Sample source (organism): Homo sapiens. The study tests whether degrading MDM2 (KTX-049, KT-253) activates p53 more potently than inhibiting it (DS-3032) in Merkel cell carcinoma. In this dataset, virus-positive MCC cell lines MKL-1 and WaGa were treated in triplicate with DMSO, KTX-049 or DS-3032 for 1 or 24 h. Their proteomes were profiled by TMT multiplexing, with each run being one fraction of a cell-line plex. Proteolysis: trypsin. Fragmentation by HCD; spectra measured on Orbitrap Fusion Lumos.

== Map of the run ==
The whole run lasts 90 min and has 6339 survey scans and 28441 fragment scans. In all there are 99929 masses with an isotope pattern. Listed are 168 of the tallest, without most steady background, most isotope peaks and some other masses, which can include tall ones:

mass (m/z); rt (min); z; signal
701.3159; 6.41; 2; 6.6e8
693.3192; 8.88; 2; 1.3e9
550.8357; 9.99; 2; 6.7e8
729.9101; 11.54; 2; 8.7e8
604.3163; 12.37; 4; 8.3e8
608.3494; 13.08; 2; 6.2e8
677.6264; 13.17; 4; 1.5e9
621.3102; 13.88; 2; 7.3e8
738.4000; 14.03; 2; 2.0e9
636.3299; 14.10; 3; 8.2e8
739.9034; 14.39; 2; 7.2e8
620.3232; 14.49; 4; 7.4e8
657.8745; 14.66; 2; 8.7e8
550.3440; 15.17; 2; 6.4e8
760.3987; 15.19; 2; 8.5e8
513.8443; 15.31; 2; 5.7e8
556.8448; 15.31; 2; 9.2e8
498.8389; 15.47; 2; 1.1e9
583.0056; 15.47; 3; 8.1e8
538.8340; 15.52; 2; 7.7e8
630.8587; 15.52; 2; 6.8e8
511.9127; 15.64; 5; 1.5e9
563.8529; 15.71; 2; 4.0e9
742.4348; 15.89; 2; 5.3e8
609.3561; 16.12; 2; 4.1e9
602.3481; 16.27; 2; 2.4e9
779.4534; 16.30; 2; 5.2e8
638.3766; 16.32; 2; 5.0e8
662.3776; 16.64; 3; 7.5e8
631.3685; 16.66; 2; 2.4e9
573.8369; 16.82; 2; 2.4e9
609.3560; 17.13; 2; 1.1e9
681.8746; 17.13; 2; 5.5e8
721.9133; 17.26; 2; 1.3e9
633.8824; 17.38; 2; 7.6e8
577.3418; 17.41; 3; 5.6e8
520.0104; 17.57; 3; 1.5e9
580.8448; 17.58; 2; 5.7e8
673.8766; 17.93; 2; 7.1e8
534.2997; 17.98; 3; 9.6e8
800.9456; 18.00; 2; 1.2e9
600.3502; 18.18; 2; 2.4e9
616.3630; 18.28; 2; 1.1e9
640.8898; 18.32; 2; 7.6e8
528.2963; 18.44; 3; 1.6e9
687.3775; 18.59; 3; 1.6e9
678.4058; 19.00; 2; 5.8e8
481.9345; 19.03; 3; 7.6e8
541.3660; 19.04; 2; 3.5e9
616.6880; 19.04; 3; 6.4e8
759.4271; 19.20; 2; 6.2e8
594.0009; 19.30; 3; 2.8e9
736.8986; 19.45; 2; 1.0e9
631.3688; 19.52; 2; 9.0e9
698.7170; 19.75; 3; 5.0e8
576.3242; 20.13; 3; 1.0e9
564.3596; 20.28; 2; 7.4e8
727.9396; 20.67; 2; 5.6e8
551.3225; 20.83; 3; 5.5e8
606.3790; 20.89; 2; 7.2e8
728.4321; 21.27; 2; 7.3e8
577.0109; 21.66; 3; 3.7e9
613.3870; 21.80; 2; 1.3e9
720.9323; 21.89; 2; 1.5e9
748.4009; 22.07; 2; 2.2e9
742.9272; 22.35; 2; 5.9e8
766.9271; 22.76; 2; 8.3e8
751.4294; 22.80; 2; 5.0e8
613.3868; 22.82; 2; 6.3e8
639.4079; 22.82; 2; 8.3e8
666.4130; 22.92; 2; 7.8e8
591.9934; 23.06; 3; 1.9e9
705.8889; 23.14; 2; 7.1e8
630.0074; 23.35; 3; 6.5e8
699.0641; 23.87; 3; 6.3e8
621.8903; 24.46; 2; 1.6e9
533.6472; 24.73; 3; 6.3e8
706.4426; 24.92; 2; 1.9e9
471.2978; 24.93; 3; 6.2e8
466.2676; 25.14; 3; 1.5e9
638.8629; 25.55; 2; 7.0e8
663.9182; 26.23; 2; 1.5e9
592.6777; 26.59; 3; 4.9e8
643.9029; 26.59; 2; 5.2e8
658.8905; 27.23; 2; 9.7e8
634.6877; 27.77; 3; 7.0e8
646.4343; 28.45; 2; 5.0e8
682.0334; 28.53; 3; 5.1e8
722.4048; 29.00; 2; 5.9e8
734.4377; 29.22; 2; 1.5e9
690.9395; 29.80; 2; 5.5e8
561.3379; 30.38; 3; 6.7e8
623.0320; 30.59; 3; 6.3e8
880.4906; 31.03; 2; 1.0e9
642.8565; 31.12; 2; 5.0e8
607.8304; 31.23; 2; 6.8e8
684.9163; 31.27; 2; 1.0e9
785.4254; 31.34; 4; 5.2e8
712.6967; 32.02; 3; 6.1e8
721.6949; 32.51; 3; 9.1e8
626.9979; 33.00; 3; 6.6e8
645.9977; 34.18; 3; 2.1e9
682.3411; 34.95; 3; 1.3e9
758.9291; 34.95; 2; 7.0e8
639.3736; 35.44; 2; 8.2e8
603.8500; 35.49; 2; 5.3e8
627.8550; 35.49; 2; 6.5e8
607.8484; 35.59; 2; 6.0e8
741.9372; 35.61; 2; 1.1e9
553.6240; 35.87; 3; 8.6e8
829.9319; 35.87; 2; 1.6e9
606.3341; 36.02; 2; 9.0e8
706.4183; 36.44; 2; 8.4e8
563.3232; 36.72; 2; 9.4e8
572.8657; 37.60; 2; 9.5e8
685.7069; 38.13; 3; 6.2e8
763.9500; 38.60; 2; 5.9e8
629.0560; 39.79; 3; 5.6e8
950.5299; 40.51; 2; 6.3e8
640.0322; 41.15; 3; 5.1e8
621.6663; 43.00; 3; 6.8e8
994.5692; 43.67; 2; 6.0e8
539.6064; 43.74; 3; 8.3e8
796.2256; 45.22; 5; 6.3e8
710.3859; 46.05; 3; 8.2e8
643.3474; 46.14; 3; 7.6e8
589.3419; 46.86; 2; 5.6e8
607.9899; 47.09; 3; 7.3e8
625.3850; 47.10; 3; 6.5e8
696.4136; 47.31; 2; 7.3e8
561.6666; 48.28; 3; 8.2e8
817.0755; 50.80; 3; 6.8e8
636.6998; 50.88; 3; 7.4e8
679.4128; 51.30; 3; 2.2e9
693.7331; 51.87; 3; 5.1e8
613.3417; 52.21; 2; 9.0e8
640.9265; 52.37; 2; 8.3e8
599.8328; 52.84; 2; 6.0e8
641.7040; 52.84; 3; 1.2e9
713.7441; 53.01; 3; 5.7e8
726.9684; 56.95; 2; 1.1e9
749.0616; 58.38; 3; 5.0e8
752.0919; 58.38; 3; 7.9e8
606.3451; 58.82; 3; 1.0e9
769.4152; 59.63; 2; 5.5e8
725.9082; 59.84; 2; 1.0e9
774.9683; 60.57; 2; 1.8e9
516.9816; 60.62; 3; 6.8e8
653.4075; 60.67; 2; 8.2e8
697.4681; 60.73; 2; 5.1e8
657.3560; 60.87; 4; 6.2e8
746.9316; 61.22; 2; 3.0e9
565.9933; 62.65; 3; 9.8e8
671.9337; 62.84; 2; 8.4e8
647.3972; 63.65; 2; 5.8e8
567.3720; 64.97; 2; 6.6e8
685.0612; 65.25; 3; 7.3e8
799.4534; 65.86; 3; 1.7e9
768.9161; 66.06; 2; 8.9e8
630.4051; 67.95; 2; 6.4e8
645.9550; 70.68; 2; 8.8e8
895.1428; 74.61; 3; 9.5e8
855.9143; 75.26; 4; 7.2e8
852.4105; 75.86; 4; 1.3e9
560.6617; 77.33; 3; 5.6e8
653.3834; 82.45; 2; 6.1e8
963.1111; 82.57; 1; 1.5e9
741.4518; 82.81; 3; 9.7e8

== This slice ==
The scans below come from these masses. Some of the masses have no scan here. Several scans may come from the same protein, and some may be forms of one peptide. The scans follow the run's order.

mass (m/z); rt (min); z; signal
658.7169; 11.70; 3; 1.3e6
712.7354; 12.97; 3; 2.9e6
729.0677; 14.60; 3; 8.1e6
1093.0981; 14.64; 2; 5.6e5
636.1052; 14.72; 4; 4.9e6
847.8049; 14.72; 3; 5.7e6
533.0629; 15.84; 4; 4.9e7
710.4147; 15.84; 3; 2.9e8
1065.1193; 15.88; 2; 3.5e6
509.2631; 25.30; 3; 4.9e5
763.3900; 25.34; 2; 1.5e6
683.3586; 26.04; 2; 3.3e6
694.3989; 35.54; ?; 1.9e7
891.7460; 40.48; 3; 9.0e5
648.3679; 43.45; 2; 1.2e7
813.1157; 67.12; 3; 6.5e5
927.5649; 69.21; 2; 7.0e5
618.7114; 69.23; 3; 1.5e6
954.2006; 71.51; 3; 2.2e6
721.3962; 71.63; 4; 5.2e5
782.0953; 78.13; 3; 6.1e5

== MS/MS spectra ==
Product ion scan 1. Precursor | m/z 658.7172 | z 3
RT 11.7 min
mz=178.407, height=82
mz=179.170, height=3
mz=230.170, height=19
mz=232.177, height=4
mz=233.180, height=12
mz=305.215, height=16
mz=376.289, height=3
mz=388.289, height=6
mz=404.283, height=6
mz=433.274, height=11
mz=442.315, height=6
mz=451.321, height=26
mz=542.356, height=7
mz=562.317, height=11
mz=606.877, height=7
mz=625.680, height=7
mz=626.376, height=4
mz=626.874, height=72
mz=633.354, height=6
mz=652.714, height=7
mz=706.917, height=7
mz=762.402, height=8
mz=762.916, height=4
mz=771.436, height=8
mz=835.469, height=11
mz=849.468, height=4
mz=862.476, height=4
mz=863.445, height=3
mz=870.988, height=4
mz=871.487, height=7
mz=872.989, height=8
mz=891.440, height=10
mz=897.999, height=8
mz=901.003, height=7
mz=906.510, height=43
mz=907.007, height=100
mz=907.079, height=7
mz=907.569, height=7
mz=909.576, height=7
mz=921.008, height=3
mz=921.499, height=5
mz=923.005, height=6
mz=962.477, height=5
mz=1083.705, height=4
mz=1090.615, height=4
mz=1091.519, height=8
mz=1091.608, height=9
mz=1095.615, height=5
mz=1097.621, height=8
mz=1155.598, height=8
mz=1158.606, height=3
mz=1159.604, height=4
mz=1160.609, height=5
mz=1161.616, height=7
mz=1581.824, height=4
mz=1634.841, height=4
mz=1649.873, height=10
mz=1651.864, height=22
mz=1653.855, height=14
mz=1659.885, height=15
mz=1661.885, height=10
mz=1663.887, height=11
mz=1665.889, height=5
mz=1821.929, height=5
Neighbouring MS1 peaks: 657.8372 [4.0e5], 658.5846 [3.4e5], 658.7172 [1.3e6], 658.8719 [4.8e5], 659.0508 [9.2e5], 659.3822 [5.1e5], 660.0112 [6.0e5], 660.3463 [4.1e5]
Peak assignments:
ion	m/z
intact tag	305.215
b1	433.274
y2 2+	442.315
y1	451.321
y4 2+	542.356
b2	562.317
y5 2+	606.877
b3	633.354
precursor-H2O 3+	652.714
y7 2+	706.917
b4	762.402
y8 2+	771.436
a5	863.445
b5	891.440
b6	962.477
y4	1083.705
b7	1091.519
Candidates:
1) [+304.2071]-QEAEEAEK[+304.2071]K[+304.2071], 0.99

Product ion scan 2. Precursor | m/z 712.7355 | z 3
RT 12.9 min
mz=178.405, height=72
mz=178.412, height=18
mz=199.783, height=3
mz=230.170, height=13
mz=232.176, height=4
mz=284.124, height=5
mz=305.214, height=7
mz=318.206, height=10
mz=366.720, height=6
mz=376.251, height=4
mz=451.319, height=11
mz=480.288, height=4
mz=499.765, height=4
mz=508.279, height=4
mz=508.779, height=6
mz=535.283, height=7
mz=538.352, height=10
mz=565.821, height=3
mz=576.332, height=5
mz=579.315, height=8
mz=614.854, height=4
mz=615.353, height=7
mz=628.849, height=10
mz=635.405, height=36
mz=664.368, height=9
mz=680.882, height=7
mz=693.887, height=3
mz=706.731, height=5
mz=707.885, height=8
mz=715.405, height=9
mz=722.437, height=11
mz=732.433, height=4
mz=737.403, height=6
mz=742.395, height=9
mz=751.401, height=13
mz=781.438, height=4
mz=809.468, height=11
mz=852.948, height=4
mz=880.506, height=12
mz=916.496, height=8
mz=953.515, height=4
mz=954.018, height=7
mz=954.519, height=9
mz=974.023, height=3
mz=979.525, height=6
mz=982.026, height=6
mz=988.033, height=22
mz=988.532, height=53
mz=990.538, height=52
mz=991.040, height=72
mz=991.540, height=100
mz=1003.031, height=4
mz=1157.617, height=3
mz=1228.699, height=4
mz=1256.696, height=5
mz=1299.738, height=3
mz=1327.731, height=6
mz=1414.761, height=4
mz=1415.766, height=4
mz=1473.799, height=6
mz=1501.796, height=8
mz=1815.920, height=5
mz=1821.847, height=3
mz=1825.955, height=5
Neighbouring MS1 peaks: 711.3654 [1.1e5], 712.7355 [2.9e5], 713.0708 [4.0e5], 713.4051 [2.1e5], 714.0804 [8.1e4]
Peak assignments:
ion	m/z
internal PGE	284.124
intact tag	305.214
y3 2+	318.206
b4 2+	366.720
b1	376.251
y1	451.319
b7-NH3 2+	499.765
b7 2+	508.279
b8-NH3 2+	535.283
y2	538.352
b3	576.332
b9 2+	579.315
b10 2+	628.849
y3	635.405
b11 2+	664.368
y12-H2O 2+	693.887
precursor-H2O 3+	706.731
b12 2+	707.885
b4-NH3	715.405
y4	722.437
b4	732.433
b13-H2O 2+	742.395
b13 2+	751.401
y5	809.468
y6	880.506
b9	1157.617
a10	1228.699
b10	1256.696
a11	1299.738
b11	1327.731
b12	1414.761
b12 iso1	1415.766
a13	1473.799
b13	1501.796
Candidates:
1) [+304.2071]-AAERPGEAAVASSPSK[+304.2071], 0.99

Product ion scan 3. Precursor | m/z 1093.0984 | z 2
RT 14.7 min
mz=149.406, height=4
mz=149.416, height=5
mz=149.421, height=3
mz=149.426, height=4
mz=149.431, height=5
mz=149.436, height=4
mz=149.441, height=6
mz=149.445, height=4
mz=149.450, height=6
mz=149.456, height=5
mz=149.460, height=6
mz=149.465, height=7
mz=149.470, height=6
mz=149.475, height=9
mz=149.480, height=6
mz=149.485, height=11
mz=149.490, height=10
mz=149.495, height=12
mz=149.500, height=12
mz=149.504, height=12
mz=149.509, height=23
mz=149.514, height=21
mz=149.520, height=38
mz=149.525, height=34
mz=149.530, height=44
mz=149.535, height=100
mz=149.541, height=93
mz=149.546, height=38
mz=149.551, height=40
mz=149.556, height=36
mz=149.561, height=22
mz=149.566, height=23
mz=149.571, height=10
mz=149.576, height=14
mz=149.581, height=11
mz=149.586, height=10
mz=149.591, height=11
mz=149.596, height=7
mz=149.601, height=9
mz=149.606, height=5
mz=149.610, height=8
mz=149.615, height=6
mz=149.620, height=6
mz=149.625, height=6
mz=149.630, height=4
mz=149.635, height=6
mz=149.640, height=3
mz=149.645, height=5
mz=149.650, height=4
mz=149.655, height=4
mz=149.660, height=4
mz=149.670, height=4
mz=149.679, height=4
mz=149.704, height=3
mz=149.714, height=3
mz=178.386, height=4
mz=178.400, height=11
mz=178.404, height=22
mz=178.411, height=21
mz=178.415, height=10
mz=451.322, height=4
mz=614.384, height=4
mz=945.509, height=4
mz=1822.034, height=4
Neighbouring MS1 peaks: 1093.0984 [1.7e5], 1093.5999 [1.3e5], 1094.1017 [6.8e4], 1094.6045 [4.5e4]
Peak assignments:
ion	m/z
y1	451.322
y2	614.384
b5	945.509
Candidates:
1) [+304.2071]-QQQQQQQEQLYK[+304.2071], 0.90

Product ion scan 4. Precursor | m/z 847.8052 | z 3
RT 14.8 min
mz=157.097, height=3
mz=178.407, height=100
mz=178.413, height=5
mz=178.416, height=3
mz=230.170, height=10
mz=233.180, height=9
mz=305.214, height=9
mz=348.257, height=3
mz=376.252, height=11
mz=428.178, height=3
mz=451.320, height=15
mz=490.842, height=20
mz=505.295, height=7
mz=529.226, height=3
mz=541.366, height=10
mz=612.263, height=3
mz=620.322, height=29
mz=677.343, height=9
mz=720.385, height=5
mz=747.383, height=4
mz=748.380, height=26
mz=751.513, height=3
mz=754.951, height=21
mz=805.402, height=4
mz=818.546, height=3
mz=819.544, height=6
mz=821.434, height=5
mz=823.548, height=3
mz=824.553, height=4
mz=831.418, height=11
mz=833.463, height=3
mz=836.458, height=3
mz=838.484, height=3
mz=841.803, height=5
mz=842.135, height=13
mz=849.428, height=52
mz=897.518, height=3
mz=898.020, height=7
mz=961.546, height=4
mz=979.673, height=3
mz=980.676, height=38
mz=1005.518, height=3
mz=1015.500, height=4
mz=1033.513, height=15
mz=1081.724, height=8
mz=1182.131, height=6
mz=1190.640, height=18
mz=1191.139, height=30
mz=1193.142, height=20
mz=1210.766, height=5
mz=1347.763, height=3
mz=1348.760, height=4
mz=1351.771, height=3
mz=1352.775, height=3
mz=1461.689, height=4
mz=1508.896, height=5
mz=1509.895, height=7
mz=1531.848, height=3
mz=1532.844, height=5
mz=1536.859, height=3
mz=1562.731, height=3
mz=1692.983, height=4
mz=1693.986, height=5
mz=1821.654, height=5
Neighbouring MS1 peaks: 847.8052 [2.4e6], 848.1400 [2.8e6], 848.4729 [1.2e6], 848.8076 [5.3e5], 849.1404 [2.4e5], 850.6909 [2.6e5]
Peak assignments:
ion	m/z
intact tag	305.214
a1	348.257
b1	376.252
internal PSNE	428.178
y1	451.320
y3 2+	490.842
b2	505.295
internal PSNET	529.226
y4 2+	541.366
internal PSPSNE	612.263
b3	620.322
b4	677.343
a5	720.385
b5	748.380
y8 2+	754.951
a6	821.434
b6-H2O	831.418
y10-NH3 2+	838.484
precursor-H2O 3+	841.803
precursor-NH3 3+	842.135
b6	849.428
y11 2+	897.518
y13 2+	961.546
y3	980.676
a8	1005.518
b8-H2O	1015.500
b8	1033.513
y4	1081.724
y5	1210.766
y8	1508.896
y8 iso1	1509.895
y10	1692.983
y10 iso1	1693.986
Candidates:
1) [+304.2071]-AEDGATPSPSNETPK[+304.2071]K[+304.2071], 0.99

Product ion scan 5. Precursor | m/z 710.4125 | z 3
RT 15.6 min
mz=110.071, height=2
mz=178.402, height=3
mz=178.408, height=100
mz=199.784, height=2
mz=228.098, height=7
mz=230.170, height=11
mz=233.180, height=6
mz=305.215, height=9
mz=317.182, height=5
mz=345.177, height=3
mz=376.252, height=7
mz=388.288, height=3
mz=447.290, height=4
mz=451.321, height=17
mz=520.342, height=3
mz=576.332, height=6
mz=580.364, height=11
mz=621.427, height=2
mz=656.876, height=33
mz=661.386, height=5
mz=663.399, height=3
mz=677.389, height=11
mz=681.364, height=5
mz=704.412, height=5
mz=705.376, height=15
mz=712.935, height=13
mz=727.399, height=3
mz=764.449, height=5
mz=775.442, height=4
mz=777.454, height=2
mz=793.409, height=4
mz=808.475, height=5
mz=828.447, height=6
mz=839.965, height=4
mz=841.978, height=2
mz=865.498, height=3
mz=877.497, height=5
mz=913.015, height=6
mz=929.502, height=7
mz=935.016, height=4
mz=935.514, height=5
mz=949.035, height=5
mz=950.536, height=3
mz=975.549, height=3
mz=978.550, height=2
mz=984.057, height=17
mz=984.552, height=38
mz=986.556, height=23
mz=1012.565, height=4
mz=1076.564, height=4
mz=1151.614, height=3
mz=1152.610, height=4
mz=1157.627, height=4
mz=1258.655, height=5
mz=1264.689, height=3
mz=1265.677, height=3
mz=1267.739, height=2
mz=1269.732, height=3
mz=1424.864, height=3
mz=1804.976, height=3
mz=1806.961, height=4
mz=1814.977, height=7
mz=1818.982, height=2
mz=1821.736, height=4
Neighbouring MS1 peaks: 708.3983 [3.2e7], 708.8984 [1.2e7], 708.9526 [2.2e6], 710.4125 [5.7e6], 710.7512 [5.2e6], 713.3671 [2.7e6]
Peak assignments:
ion	m/z
intact tag	305.215
b1	376.252
b2	447.290
y1	451.321
b3	576.332
y2	580.364
b7 2+	661.386
precursor-H2O 3+	704.412
b4	705.376
y7 2+	712.935
b9 2+	775.442
y8 2+	777.454
y4	808.475
b10 2+	839.965
y9 2+	841.978
y10 2+	877.497
y7	1424.864
Candidates:
1) [+304.2071]-AAEEPSK[+304.2071]VEEK[+304.2071], 0.99

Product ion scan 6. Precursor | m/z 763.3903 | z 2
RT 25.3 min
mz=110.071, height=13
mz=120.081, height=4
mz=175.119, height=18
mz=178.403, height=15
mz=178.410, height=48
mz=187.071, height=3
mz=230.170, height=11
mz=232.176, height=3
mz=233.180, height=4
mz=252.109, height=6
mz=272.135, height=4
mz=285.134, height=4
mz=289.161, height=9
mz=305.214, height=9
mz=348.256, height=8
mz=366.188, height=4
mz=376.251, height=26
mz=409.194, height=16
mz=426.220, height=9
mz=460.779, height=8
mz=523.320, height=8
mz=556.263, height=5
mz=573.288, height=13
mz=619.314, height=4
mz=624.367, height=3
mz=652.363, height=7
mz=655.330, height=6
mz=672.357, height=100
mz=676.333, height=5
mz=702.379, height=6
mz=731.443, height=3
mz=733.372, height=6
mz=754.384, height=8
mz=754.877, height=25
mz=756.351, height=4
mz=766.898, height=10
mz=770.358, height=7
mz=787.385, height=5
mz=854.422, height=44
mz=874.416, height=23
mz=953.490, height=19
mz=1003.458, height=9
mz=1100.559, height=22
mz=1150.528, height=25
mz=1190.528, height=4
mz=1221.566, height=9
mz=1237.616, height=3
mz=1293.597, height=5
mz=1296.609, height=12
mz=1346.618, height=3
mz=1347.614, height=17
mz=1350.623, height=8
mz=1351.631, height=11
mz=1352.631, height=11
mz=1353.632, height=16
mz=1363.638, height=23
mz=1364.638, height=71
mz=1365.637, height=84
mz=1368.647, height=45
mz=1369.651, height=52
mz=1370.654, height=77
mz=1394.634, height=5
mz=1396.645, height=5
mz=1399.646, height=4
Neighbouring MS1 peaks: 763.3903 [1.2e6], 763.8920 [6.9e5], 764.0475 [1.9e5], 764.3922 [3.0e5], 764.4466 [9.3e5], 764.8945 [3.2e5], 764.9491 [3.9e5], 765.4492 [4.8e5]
Peak assignments:
ion	m/z
immonium H	110.071
immonium F	120.081
y1	175.119
internal HN	252.109
y2-NH3	272.135
internal FH	285.134
y2	289.161
intact tag	305.214
a1	348.256
b1	376.251
y3-NH3	409.194
y3	426.220
b2	523.320
y4-NH3	556.263
y4	573.288
b8 2+	619.314
a3	624.367
b3	652.363
y5-NH3	655.330
y5	672.357
b9 2+	676.333
precursor-H2O 2+	754.384
precursor-NH3 2+	754.877
y6-NH3	770.358
y6	787.385
b5	854.422
y7	874.416
b6	953.490
y8	1003.458
b7	1100.559
y9	1150.528
b8	1237.616
Candidates:
1) [+304.2071]-AFESDVFHNR, 0.99

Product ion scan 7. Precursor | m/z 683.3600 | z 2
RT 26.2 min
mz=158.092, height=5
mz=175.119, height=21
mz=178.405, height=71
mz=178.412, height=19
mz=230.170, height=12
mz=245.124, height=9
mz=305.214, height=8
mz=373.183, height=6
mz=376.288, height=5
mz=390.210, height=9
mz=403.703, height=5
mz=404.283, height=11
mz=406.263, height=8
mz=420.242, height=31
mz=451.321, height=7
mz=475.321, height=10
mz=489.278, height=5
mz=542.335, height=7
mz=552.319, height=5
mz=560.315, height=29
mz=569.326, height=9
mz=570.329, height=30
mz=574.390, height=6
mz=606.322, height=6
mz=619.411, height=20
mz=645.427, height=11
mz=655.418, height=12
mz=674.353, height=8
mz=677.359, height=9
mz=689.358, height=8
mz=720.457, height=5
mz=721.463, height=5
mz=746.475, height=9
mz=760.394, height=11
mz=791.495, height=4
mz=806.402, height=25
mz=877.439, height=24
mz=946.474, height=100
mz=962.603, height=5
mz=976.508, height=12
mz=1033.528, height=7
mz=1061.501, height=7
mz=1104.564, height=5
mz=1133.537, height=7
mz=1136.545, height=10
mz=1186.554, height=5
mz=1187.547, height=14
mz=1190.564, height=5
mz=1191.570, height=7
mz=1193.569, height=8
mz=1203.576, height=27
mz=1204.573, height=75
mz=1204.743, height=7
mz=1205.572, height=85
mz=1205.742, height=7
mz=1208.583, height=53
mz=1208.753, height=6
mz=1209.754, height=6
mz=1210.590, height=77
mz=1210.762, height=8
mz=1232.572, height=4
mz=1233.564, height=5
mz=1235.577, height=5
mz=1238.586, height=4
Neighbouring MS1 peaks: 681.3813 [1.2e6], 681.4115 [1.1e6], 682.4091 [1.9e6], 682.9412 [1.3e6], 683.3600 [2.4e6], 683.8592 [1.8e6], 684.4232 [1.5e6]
Peak assignments:
ion	m/z
y1-NH3	158.092
y1	175.119
y2-NH3	245.124
intact tag	305.214
y4-NH3	373.183
y4	390.210
b1	420.242
y5	489.278
y6	560.315
b2	606.322
precursor-H2O 2+	674.353
b3	677.359
y7	689.358
y8	760.394
b4	806.402
b5	877.439
y9	946.474
b6	976.508
b7	1033.528
b8	1104.564
Candidates:
1) [+304.2071]-DWAEAVGASR, 0.99

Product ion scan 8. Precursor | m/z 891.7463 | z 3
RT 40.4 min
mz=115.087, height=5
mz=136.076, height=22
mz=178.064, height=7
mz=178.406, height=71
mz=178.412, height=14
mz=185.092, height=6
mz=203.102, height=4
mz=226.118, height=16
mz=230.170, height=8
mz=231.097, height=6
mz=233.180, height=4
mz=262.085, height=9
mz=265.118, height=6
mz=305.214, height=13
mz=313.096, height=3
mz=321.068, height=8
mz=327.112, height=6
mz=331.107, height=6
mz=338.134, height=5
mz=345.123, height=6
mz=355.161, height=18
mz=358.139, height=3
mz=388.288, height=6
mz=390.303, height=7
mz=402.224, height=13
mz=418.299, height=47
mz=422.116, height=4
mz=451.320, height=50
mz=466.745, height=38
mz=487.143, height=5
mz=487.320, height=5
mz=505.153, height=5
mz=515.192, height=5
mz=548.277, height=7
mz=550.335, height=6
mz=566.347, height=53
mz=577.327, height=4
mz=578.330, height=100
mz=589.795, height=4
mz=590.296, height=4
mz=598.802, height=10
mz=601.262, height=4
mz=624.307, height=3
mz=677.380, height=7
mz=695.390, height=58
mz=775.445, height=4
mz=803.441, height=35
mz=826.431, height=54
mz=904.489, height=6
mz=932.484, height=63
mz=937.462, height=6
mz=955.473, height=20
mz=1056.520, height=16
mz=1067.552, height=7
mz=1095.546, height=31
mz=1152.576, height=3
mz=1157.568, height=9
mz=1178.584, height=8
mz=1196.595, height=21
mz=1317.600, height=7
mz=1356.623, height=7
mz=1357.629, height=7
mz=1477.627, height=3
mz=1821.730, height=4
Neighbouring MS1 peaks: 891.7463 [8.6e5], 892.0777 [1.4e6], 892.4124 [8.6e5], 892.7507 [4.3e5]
Peak assignments:
ion	m/z
immonium Y	136.076
internal TT-H2O	185.092
internal TT	203.102
internal PQ	226.118
internal TE	231.097
internal TC[+57.0215]	262.085
internal YT	265.118
intact tag	305.214
internal C[+57.0215]C[+57.0215]	321.068
internal PQE	355.161
a1	390.303
b1	418.299
internal TC[+57.0215]C[+57.0215]	422.116
y1	451.320
internal C[+57.0215]PQE	515.192
a2	550.335
y2	566.347
b2	578.330
y3-H2O	677.380
y3	695.390
a4	775.445
b4	803.441
y4	826.431
a5	904.489
b5	932.484
y5-H2O	937.462
y5	955.473
y6	1056.520
a6	1067.552
b6	1095.546
y7	1157.568
b7-H2O	1178.584
b7	1196.595
y8	1317.600
b8	1356.623
b8 iso1	1357.629
y9	1477.627
Candidates:
1) [+304.2071]-IC[+57.0215]PQEYTC[+57.0215]C[+57.0215]TTEMEDK[+304.2071], 0.99

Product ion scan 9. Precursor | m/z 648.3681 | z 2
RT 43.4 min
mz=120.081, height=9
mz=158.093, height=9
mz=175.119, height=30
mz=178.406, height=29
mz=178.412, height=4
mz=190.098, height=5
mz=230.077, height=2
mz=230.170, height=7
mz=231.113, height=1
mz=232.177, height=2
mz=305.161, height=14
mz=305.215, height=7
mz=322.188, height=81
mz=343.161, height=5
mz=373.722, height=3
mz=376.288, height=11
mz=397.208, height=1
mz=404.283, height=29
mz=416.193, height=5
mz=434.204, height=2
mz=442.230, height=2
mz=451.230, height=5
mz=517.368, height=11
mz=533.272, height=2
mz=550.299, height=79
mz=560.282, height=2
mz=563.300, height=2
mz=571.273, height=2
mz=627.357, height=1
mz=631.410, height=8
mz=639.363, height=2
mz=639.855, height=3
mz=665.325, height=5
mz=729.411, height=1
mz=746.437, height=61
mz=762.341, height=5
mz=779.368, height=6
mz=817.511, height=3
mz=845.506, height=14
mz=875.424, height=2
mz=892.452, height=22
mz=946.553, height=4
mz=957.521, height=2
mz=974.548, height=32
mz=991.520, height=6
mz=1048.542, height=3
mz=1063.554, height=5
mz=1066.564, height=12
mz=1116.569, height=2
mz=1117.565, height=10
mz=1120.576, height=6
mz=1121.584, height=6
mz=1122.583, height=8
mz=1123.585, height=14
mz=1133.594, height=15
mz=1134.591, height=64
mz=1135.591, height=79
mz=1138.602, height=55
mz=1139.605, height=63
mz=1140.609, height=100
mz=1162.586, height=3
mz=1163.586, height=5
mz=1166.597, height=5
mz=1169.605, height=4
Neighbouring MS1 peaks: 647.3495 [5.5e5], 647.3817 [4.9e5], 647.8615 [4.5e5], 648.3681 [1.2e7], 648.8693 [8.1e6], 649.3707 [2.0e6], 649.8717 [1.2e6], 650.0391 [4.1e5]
Peak assignments:
ion	m/z
immonium F	120.081
y1-NH3	158.093
y1	175.119
y2-NH3	305.161
intact tag	305.215
y2	322.188
y3-NH3	434.204
y3	451.230
y4-NH3	533.272
y4	550.299
precursor-H2O 2+	639.363
precursor-NH3 2+	639.855
b4-NH3	729.411
b4	746.437
a5	817.511
b5	845.506
a6	946.553
b6-NH3	957.521
b6	974.548
Candidates:
1) [+304.2071]-NEVVVEFR, 0.60

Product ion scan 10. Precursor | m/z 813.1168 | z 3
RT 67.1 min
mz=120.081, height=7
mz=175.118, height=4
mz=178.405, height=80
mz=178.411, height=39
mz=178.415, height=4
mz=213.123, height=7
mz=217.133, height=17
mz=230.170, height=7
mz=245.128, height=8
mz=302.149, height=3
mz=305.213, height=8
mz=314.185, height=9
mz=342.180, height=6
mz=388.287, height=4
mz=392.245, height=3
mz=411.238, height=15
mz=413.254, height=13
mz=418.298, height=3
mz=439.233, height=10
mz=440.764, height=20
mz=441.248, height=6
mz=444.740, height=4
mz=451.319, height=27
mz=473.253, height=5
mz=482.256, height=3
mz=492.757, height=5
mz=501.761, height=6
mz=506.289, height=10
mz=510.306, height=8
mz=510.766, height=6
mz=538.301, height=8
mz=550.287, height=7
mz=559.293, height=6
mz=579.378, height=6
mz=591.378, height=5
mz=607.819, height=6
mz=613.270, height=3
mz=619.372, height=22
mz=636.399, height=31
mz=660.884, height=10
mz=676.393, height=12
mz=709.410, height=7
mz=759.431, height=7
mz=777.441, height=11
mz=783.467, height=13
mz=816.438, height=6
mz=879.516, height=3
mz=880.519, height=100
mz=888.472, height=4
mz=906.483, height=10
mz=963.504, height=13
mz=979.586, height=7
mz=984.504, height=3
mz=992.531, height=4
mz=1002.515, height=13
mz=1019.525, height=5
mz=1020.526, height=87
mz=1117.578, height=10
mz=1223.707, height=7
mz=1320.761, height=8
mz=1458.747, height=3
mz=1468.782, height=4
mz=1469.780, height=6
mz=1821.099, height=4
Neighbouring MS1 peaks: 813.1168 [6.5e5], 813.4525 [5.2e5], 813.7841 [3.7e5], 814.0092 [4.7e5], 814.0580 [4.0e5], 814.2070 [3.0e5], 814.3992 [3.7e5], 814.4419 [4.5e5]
Peak assignments:
ion	m/z
immonium F	120.081
internal PF-CO	217.133
internal PF	245.128
internal PFG	302.149
intact tag	305.213
internal PPF	342.180
b1	392.245
internal PPPF	439.233
y5 2+	440.764
internal PPFV	441.248
y1	451.319
b2	506.289
internal PPPFV	538.301
y2	579.378
a3	591.378
b3	619.372
y3	636.399
y9 2+	660.884
b4	676.393
y10 2+	709.410
b5-H2O	759.431
b5	777.441
y4	783.467
y5	880.519
b6-H2O	888.472
b6	906.483
b7	963.504
y6	979.586
a8	992.531
b8-H2O	1002.515
b8	1020.526
b9	1117.578
y8	1223.707
y9	1320.761
b12	1458.747
Candidates:
1) [+304.2071]-SNIGTEGGPPPFVPFGQK[+304.2071], 0.99

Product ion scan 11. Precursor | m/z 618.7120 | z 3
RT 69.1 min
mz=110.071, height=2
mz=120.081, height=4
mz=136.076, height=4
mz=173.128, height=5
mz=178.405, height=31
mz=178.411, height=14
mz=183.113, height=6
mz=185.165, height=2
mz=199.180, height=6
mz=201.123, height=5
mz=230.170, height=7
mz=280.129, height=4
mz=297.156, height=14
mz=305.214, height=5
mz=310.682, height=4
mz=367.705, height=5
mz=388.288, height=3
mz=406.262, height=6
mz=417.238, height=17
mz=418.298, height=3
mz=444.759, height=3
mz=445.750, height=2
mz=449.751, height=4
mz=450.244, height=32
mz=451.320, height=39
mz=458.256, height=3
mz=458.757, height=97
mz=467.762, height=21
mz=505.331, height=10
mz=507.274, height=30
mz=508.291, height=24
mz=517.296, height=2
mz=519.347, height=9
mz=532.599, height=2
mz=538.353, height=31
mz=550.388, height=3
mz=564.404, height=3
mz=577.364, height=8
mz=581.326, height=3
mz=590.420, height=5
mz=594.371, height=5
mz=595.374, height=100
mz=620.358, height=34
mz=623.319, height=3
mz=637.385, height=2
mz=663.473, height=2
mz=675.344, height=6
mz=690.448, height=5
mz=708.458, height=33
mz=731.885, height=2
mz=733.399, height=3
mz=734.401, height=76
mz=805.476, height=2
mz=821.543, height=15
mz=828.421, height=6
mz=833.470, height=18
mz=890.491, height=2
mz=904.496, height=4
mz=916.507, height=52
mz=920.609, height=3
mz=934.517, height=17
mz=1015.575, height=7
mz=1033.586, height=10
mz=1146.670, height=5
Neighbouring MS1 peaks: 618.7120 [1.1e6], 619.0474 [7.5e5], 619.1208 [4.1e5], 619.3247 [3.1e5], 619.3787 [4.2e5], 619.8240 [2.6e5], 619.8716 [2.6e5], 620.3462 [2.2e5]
Peak assignments:
ion	m/z
internal VT-CO	173.128
internal VT-H2O	183.113
internal VT	201.123
intact tag	305.214
y1	451.320
b2	507.274
y2	538.353
y3-H2O	577.364
y3	595.374
b3	620.358
y4-H2O	690.448
y4	708.458
b4	734.401
a5	805.476
y5	821.543
b5	833.470
b6-H2O	916.507
y6	920.609
b6	934.517
b7-H2O	1015.575
b7	1033.586
b8	1146.670
Candidates:
1) [+304.2071]-SDINVTVLIGSK[+304.2071], 0.99

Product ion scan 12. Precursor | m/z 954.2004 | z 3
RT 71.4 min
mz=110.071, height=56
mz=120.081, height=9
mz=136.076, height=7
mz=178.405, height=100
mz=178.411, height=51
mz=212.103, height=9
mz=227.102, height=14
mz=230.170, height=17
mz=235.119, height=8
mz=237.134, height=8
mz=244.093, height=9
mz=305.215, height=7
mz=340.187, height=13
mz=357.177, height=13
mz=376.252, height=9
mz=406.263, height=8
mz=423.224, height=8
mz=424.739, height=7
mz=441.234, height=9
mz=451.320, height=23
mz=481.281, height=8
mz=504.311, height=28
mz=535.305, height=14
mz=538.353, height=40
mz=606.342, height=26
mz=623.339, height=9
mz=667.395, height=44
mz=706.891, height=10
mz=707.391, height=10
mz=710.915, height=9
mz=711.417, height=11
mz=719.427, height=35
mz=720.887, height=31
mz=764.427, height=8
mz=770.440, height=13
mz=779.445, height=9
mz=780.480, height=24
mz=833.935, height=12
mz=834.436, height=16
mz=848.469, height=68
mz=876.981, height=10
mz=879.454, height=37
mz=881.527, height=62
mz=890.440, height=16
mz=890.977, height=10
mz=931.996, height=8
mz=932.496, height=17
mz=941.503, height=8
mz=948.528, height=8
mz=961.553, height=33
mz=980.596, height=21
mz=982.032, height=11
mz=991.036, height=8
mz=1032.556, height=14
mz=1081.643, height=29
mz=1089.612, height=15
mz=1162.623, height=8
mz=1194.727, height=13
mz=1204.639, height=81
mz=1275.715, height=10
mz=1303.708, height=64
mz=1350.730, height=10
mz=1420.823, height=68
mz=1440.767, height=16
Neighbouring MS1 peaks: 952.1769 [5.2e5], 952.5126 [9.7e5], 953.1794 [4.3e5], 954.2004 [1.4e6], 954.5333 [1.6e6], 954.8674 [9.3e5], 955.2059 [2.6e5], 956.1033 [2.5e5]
Peak assignments:
ion	m/z
immonium H	110.071
internal PE	227.102
internal HP	235.119
internal VH	237.134
internal QD	244.093
intact tag	305.215
internal PEL	340.187
internal LQD	357.177
b1	406.263
internal PELT	441.234
y1	451.320
b2	535.305
y2	538.353
b3	606.342
y3	667.395
y10 2+	710.915
y10 2+ iso1	711.417
b4	719.427
b10 2+	720.887
y11-H2O 2+	770.440
y11 2+	779.445
y4	780.480
b12 2+	833.935
b12 2+ iso1	834.436
b5	848.469
y5	881.527
b14-H2O 2+	931.996
b14-NH3 2+	932.496
precursor-NH3 3+	948.528
b6	961.553
y6	980.596
y7	1081.643
b7	1089.612
y8	1194.727
b8	1204.639
a9	1275.715
b9	1303.708
y10	1420.823
b10	1440.767
Candidates:
1) [+304.2071]-TEALELQDVHPELTVTIESK[+304.2071], 0.99

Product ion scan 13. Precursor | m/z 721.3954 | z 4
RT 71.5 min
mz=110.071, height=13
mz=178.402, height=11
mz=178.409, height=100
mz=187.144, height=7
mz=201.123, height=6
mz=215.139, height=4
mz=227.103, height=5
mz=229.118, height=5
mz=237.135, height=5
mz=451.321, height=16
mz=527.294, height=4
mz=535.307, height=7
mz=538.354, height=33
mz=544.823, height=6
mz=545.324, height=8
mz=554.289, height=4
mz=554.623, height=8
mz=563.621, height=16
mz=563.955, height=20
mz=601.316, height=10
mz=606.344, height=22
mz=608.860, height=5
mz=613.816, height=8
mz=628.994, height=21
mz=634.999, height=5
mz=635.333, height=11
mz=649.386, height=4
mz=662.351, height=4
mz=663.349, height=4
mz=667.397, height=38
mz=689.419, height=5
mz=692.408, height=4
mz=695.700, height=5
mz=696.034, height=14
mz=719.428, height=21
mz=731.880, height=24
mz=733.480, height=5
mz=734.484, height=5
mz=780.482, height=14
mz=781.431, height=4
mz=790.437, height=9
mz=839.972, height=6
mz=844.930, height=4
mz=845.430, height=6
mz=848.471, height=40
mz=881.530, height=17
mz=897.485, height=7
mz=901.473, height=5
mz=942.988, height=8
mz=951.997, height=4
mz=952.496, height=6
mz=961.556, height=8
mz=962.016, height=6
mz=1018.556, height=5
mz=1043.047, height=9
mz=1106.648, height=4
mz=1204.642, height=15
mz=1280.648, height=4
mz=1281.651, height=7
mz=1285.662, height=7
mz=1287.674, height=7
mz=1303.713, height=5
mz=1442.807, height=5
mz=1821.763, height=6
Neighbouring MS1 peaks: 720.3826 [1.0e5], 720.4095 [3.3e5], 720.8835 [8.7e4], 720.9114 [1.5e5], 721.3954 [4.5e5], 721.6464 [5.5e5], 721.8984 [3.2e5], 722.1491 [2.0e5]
Against scan 12, this peptide measures about 21.97 Da heavier. The peaks in common include that scan's b6, b8, b9, y1, y2, y3, y4 and y5. Shifted by that mass, divided by the ion's charge: scan 12's b12 2+ to 844.930, y10 to 1442.807, y11 2+ to 790.437.
Peak assignments:
ion	m/z
immonium H	110.071
internal LT-CO	187.144
internal TV	201.123
internal LT	215.139
internal VH	237.135
y1	451.321
y11 3+	527.294
b2	535.307
y2	538.354
b3	606.344
y3-H2O	649.386
y3	667.397
b4	719.428
y4	780.482
y11-H2O 2+	781.431
y11 2+	790.437
y12 2+	839.972
b12 2+	844.930
b12 2+ iso1	845.430
b5	848.471
y5	881.530
y13 2+	897.485
b13 2+	901.473
b14-H2O 2+	942.988
b14 2+	951.997
b14 2+ iso1	952.496
b6	961.556
b16-H2O 2+	1043.047
b8	1204.642
b9	1303.713
y10	1442.807
Candidates:
1) [+304.2071]-TEALELQDVHPELTVTIESK[+304.2071] with a sodium ion in place of a proton (+21.982 Da) (unlocalised), 0.90

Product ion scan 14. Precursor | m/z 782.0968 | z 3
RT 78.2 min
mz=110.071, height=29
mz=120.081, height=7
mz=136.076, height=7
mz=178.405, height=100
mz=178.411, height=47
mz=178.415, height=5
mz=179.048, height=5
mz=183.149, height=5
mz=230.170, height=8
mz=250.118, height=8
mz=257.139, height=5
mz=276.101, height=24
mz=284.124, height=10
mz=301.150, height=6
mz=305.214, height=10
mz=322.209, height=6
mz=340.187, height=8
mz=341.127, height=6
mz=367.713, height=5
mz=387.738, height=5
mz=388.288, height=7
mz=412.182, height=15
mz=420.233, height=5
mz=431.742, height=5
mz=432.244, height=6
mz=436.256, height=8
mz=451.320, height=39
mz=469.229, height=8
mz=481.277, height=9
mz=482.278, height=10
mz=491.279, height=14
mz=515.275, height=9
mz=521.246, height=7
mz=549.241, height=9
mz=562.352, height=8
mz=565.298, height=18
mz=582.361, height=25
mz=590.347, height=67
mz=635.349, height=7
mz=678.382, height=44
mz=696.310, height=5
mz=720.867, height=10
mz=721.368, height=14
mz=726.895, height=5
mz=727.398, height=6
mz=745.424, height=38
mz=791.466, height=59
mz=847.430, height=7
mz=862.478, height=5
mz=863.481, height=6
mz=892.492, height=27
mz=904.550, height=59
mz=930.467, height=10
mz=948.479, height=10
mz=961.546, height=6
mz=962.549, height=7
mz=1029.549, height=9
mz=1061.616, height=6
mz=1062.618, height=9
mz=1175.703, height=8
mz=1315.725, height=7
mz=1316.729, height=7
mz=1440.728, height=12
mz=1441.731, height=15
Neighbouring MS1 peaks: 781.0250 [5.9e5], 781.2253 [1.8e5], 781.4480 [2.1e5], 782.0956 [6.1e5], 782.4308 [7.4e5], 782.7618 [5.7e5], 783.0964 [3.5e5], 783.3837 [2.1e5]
Peak assignments:
ion	m/z
immonium H	110.071
immonium F	120.081
immonium Y	136.076
internal PGE	284.124
intact tag	305.214
internal PGEQ	412.182
b1	436.256
y1	451.320
y5 2+	515.275
internal PGEQH	549.241
b2	565.298
y2	582.361
b3	678.382
internal PGEQHF	696.310
y9 2+	720.867
y9 2+ iso1	721.368
b10 2+	726.895
b10 2+ iso1	727.398
y3	745.424
b4	791.466
y4	892.492
b5	904.550
y5	1029.549
b9	1315.725
b9 iso1	1316.729
y9	1440.728
y9 iso1	1441.731
Candidates:
1) [+304.2071]-MELIIPGEQHFYMK[+304.2071], 0.99

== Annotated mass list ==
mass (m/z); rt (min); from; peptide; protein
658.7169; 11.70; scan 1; [+304.2071]-QEAEEAEK[+304.2071]K[+304.2071]; ZNF318
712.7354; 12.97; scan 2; [+304.2071]-AAERPGEAAVASSPSK[+304.2071]; MARCKS
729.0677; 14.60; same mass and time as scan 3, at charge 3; [+304.2071]-QQQQQQQEQLYK[+304.2071]; PRRC2B
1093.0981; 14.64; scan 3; [+304.2071]-QQQQQQQEQLYK[+304.2071]; PRRC2B
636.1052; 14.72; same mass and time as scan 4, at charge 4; [+304.2071]-AEDGATPSPSNETPK[+304.2071]K[+304.2071]; MARCKS
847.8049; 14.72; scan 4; [+304.2071]-AEDGATPSPSNETPK[+304.2071]K[+304.2071]; MARCKS
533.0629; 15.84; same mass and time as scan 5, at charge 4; [+304.2071]-AAEEPSK[+304.2071]VEEK[+304.2071]; MARCKS
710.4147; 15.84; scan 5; [+304.2071]-AAEEPSK[+304.2071]VEEK[+304.2071]; MARCKS
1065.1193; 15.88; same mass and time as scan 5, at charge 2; [+304.2071]-AAEEPSK[+304.2071]VEEK[+304.2071]; MARCKS
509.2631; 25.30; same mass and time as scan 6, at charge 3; [+304.2071]-AFESDVFHNR; TRAFD1
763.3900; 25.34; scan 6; [+304.2071]-AFESDVFHNR; TRAFD1
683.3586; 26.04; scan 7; [+304.2071]-DWAEAVGASR; PRRC2B
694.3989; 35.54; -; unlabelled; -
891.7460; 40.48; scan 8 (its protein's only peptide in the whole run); [+304.2071]-IC[+57.0215]PQEYTC[+57.0215]C[+57.0215]TTEMEDK[+304.2071]; GPC6 (rests on one peptide)
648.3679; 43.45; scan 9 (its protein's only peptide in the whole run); [+304.2071]-NEVVVEFR (uncertain); ROS1, if the peptide is right (rests on one peptide)
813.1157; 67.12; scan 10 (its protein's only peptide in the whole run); [+304.2071]-SNIGTEGGPPPFVPFGQK[+304.2071]; TDRD3 (rests on one peptide)
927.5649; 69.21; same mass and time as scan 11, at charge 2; [+304.2071]-SDINVTVLIGSK[+304.2071]; RINT1
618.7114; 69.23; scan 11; [+304.2071]-SDINVTVLIGSK[+304.2071]; RINT1
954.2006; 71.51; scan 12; [+304.2071]-TEALELQDVHPELTVTIESK[+304.2071]; ZNF318
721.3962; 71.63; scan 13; [+304.2071]-TEALELQDVHPELTVTIESK[+304.2071] + a sodium ion in place of a proton (+21.982 Da) (site open); ZNF318
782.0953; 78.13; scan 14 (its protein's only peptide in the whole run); [+304.2071]-MELIIPGEQHFYMK[+304.2071]; PLEKHA3 (rests on one peptide)

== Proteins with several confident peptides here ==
- Scans 1, 12 and 13: 2 peptides of Zinc finger protein 318 (ZNF318, Q5VUA4). These scans cover residues 961-969 and 1977-1996 of its 2279 residues.
- Scans 2, 4 and 5: 3 peptides of Myristoylated alanine-rich C-kinase substrate (MARCKS, P29966). These scans cover residues 15-30, 138-153 and 257-267 of its 332 residues.
- Scans 3 and 7: 2 peptides of Protein PRRC2B (PRRC2B, Q5JSZ5). These scans cover residues 434-443 and 631-642 of its 2229 residues.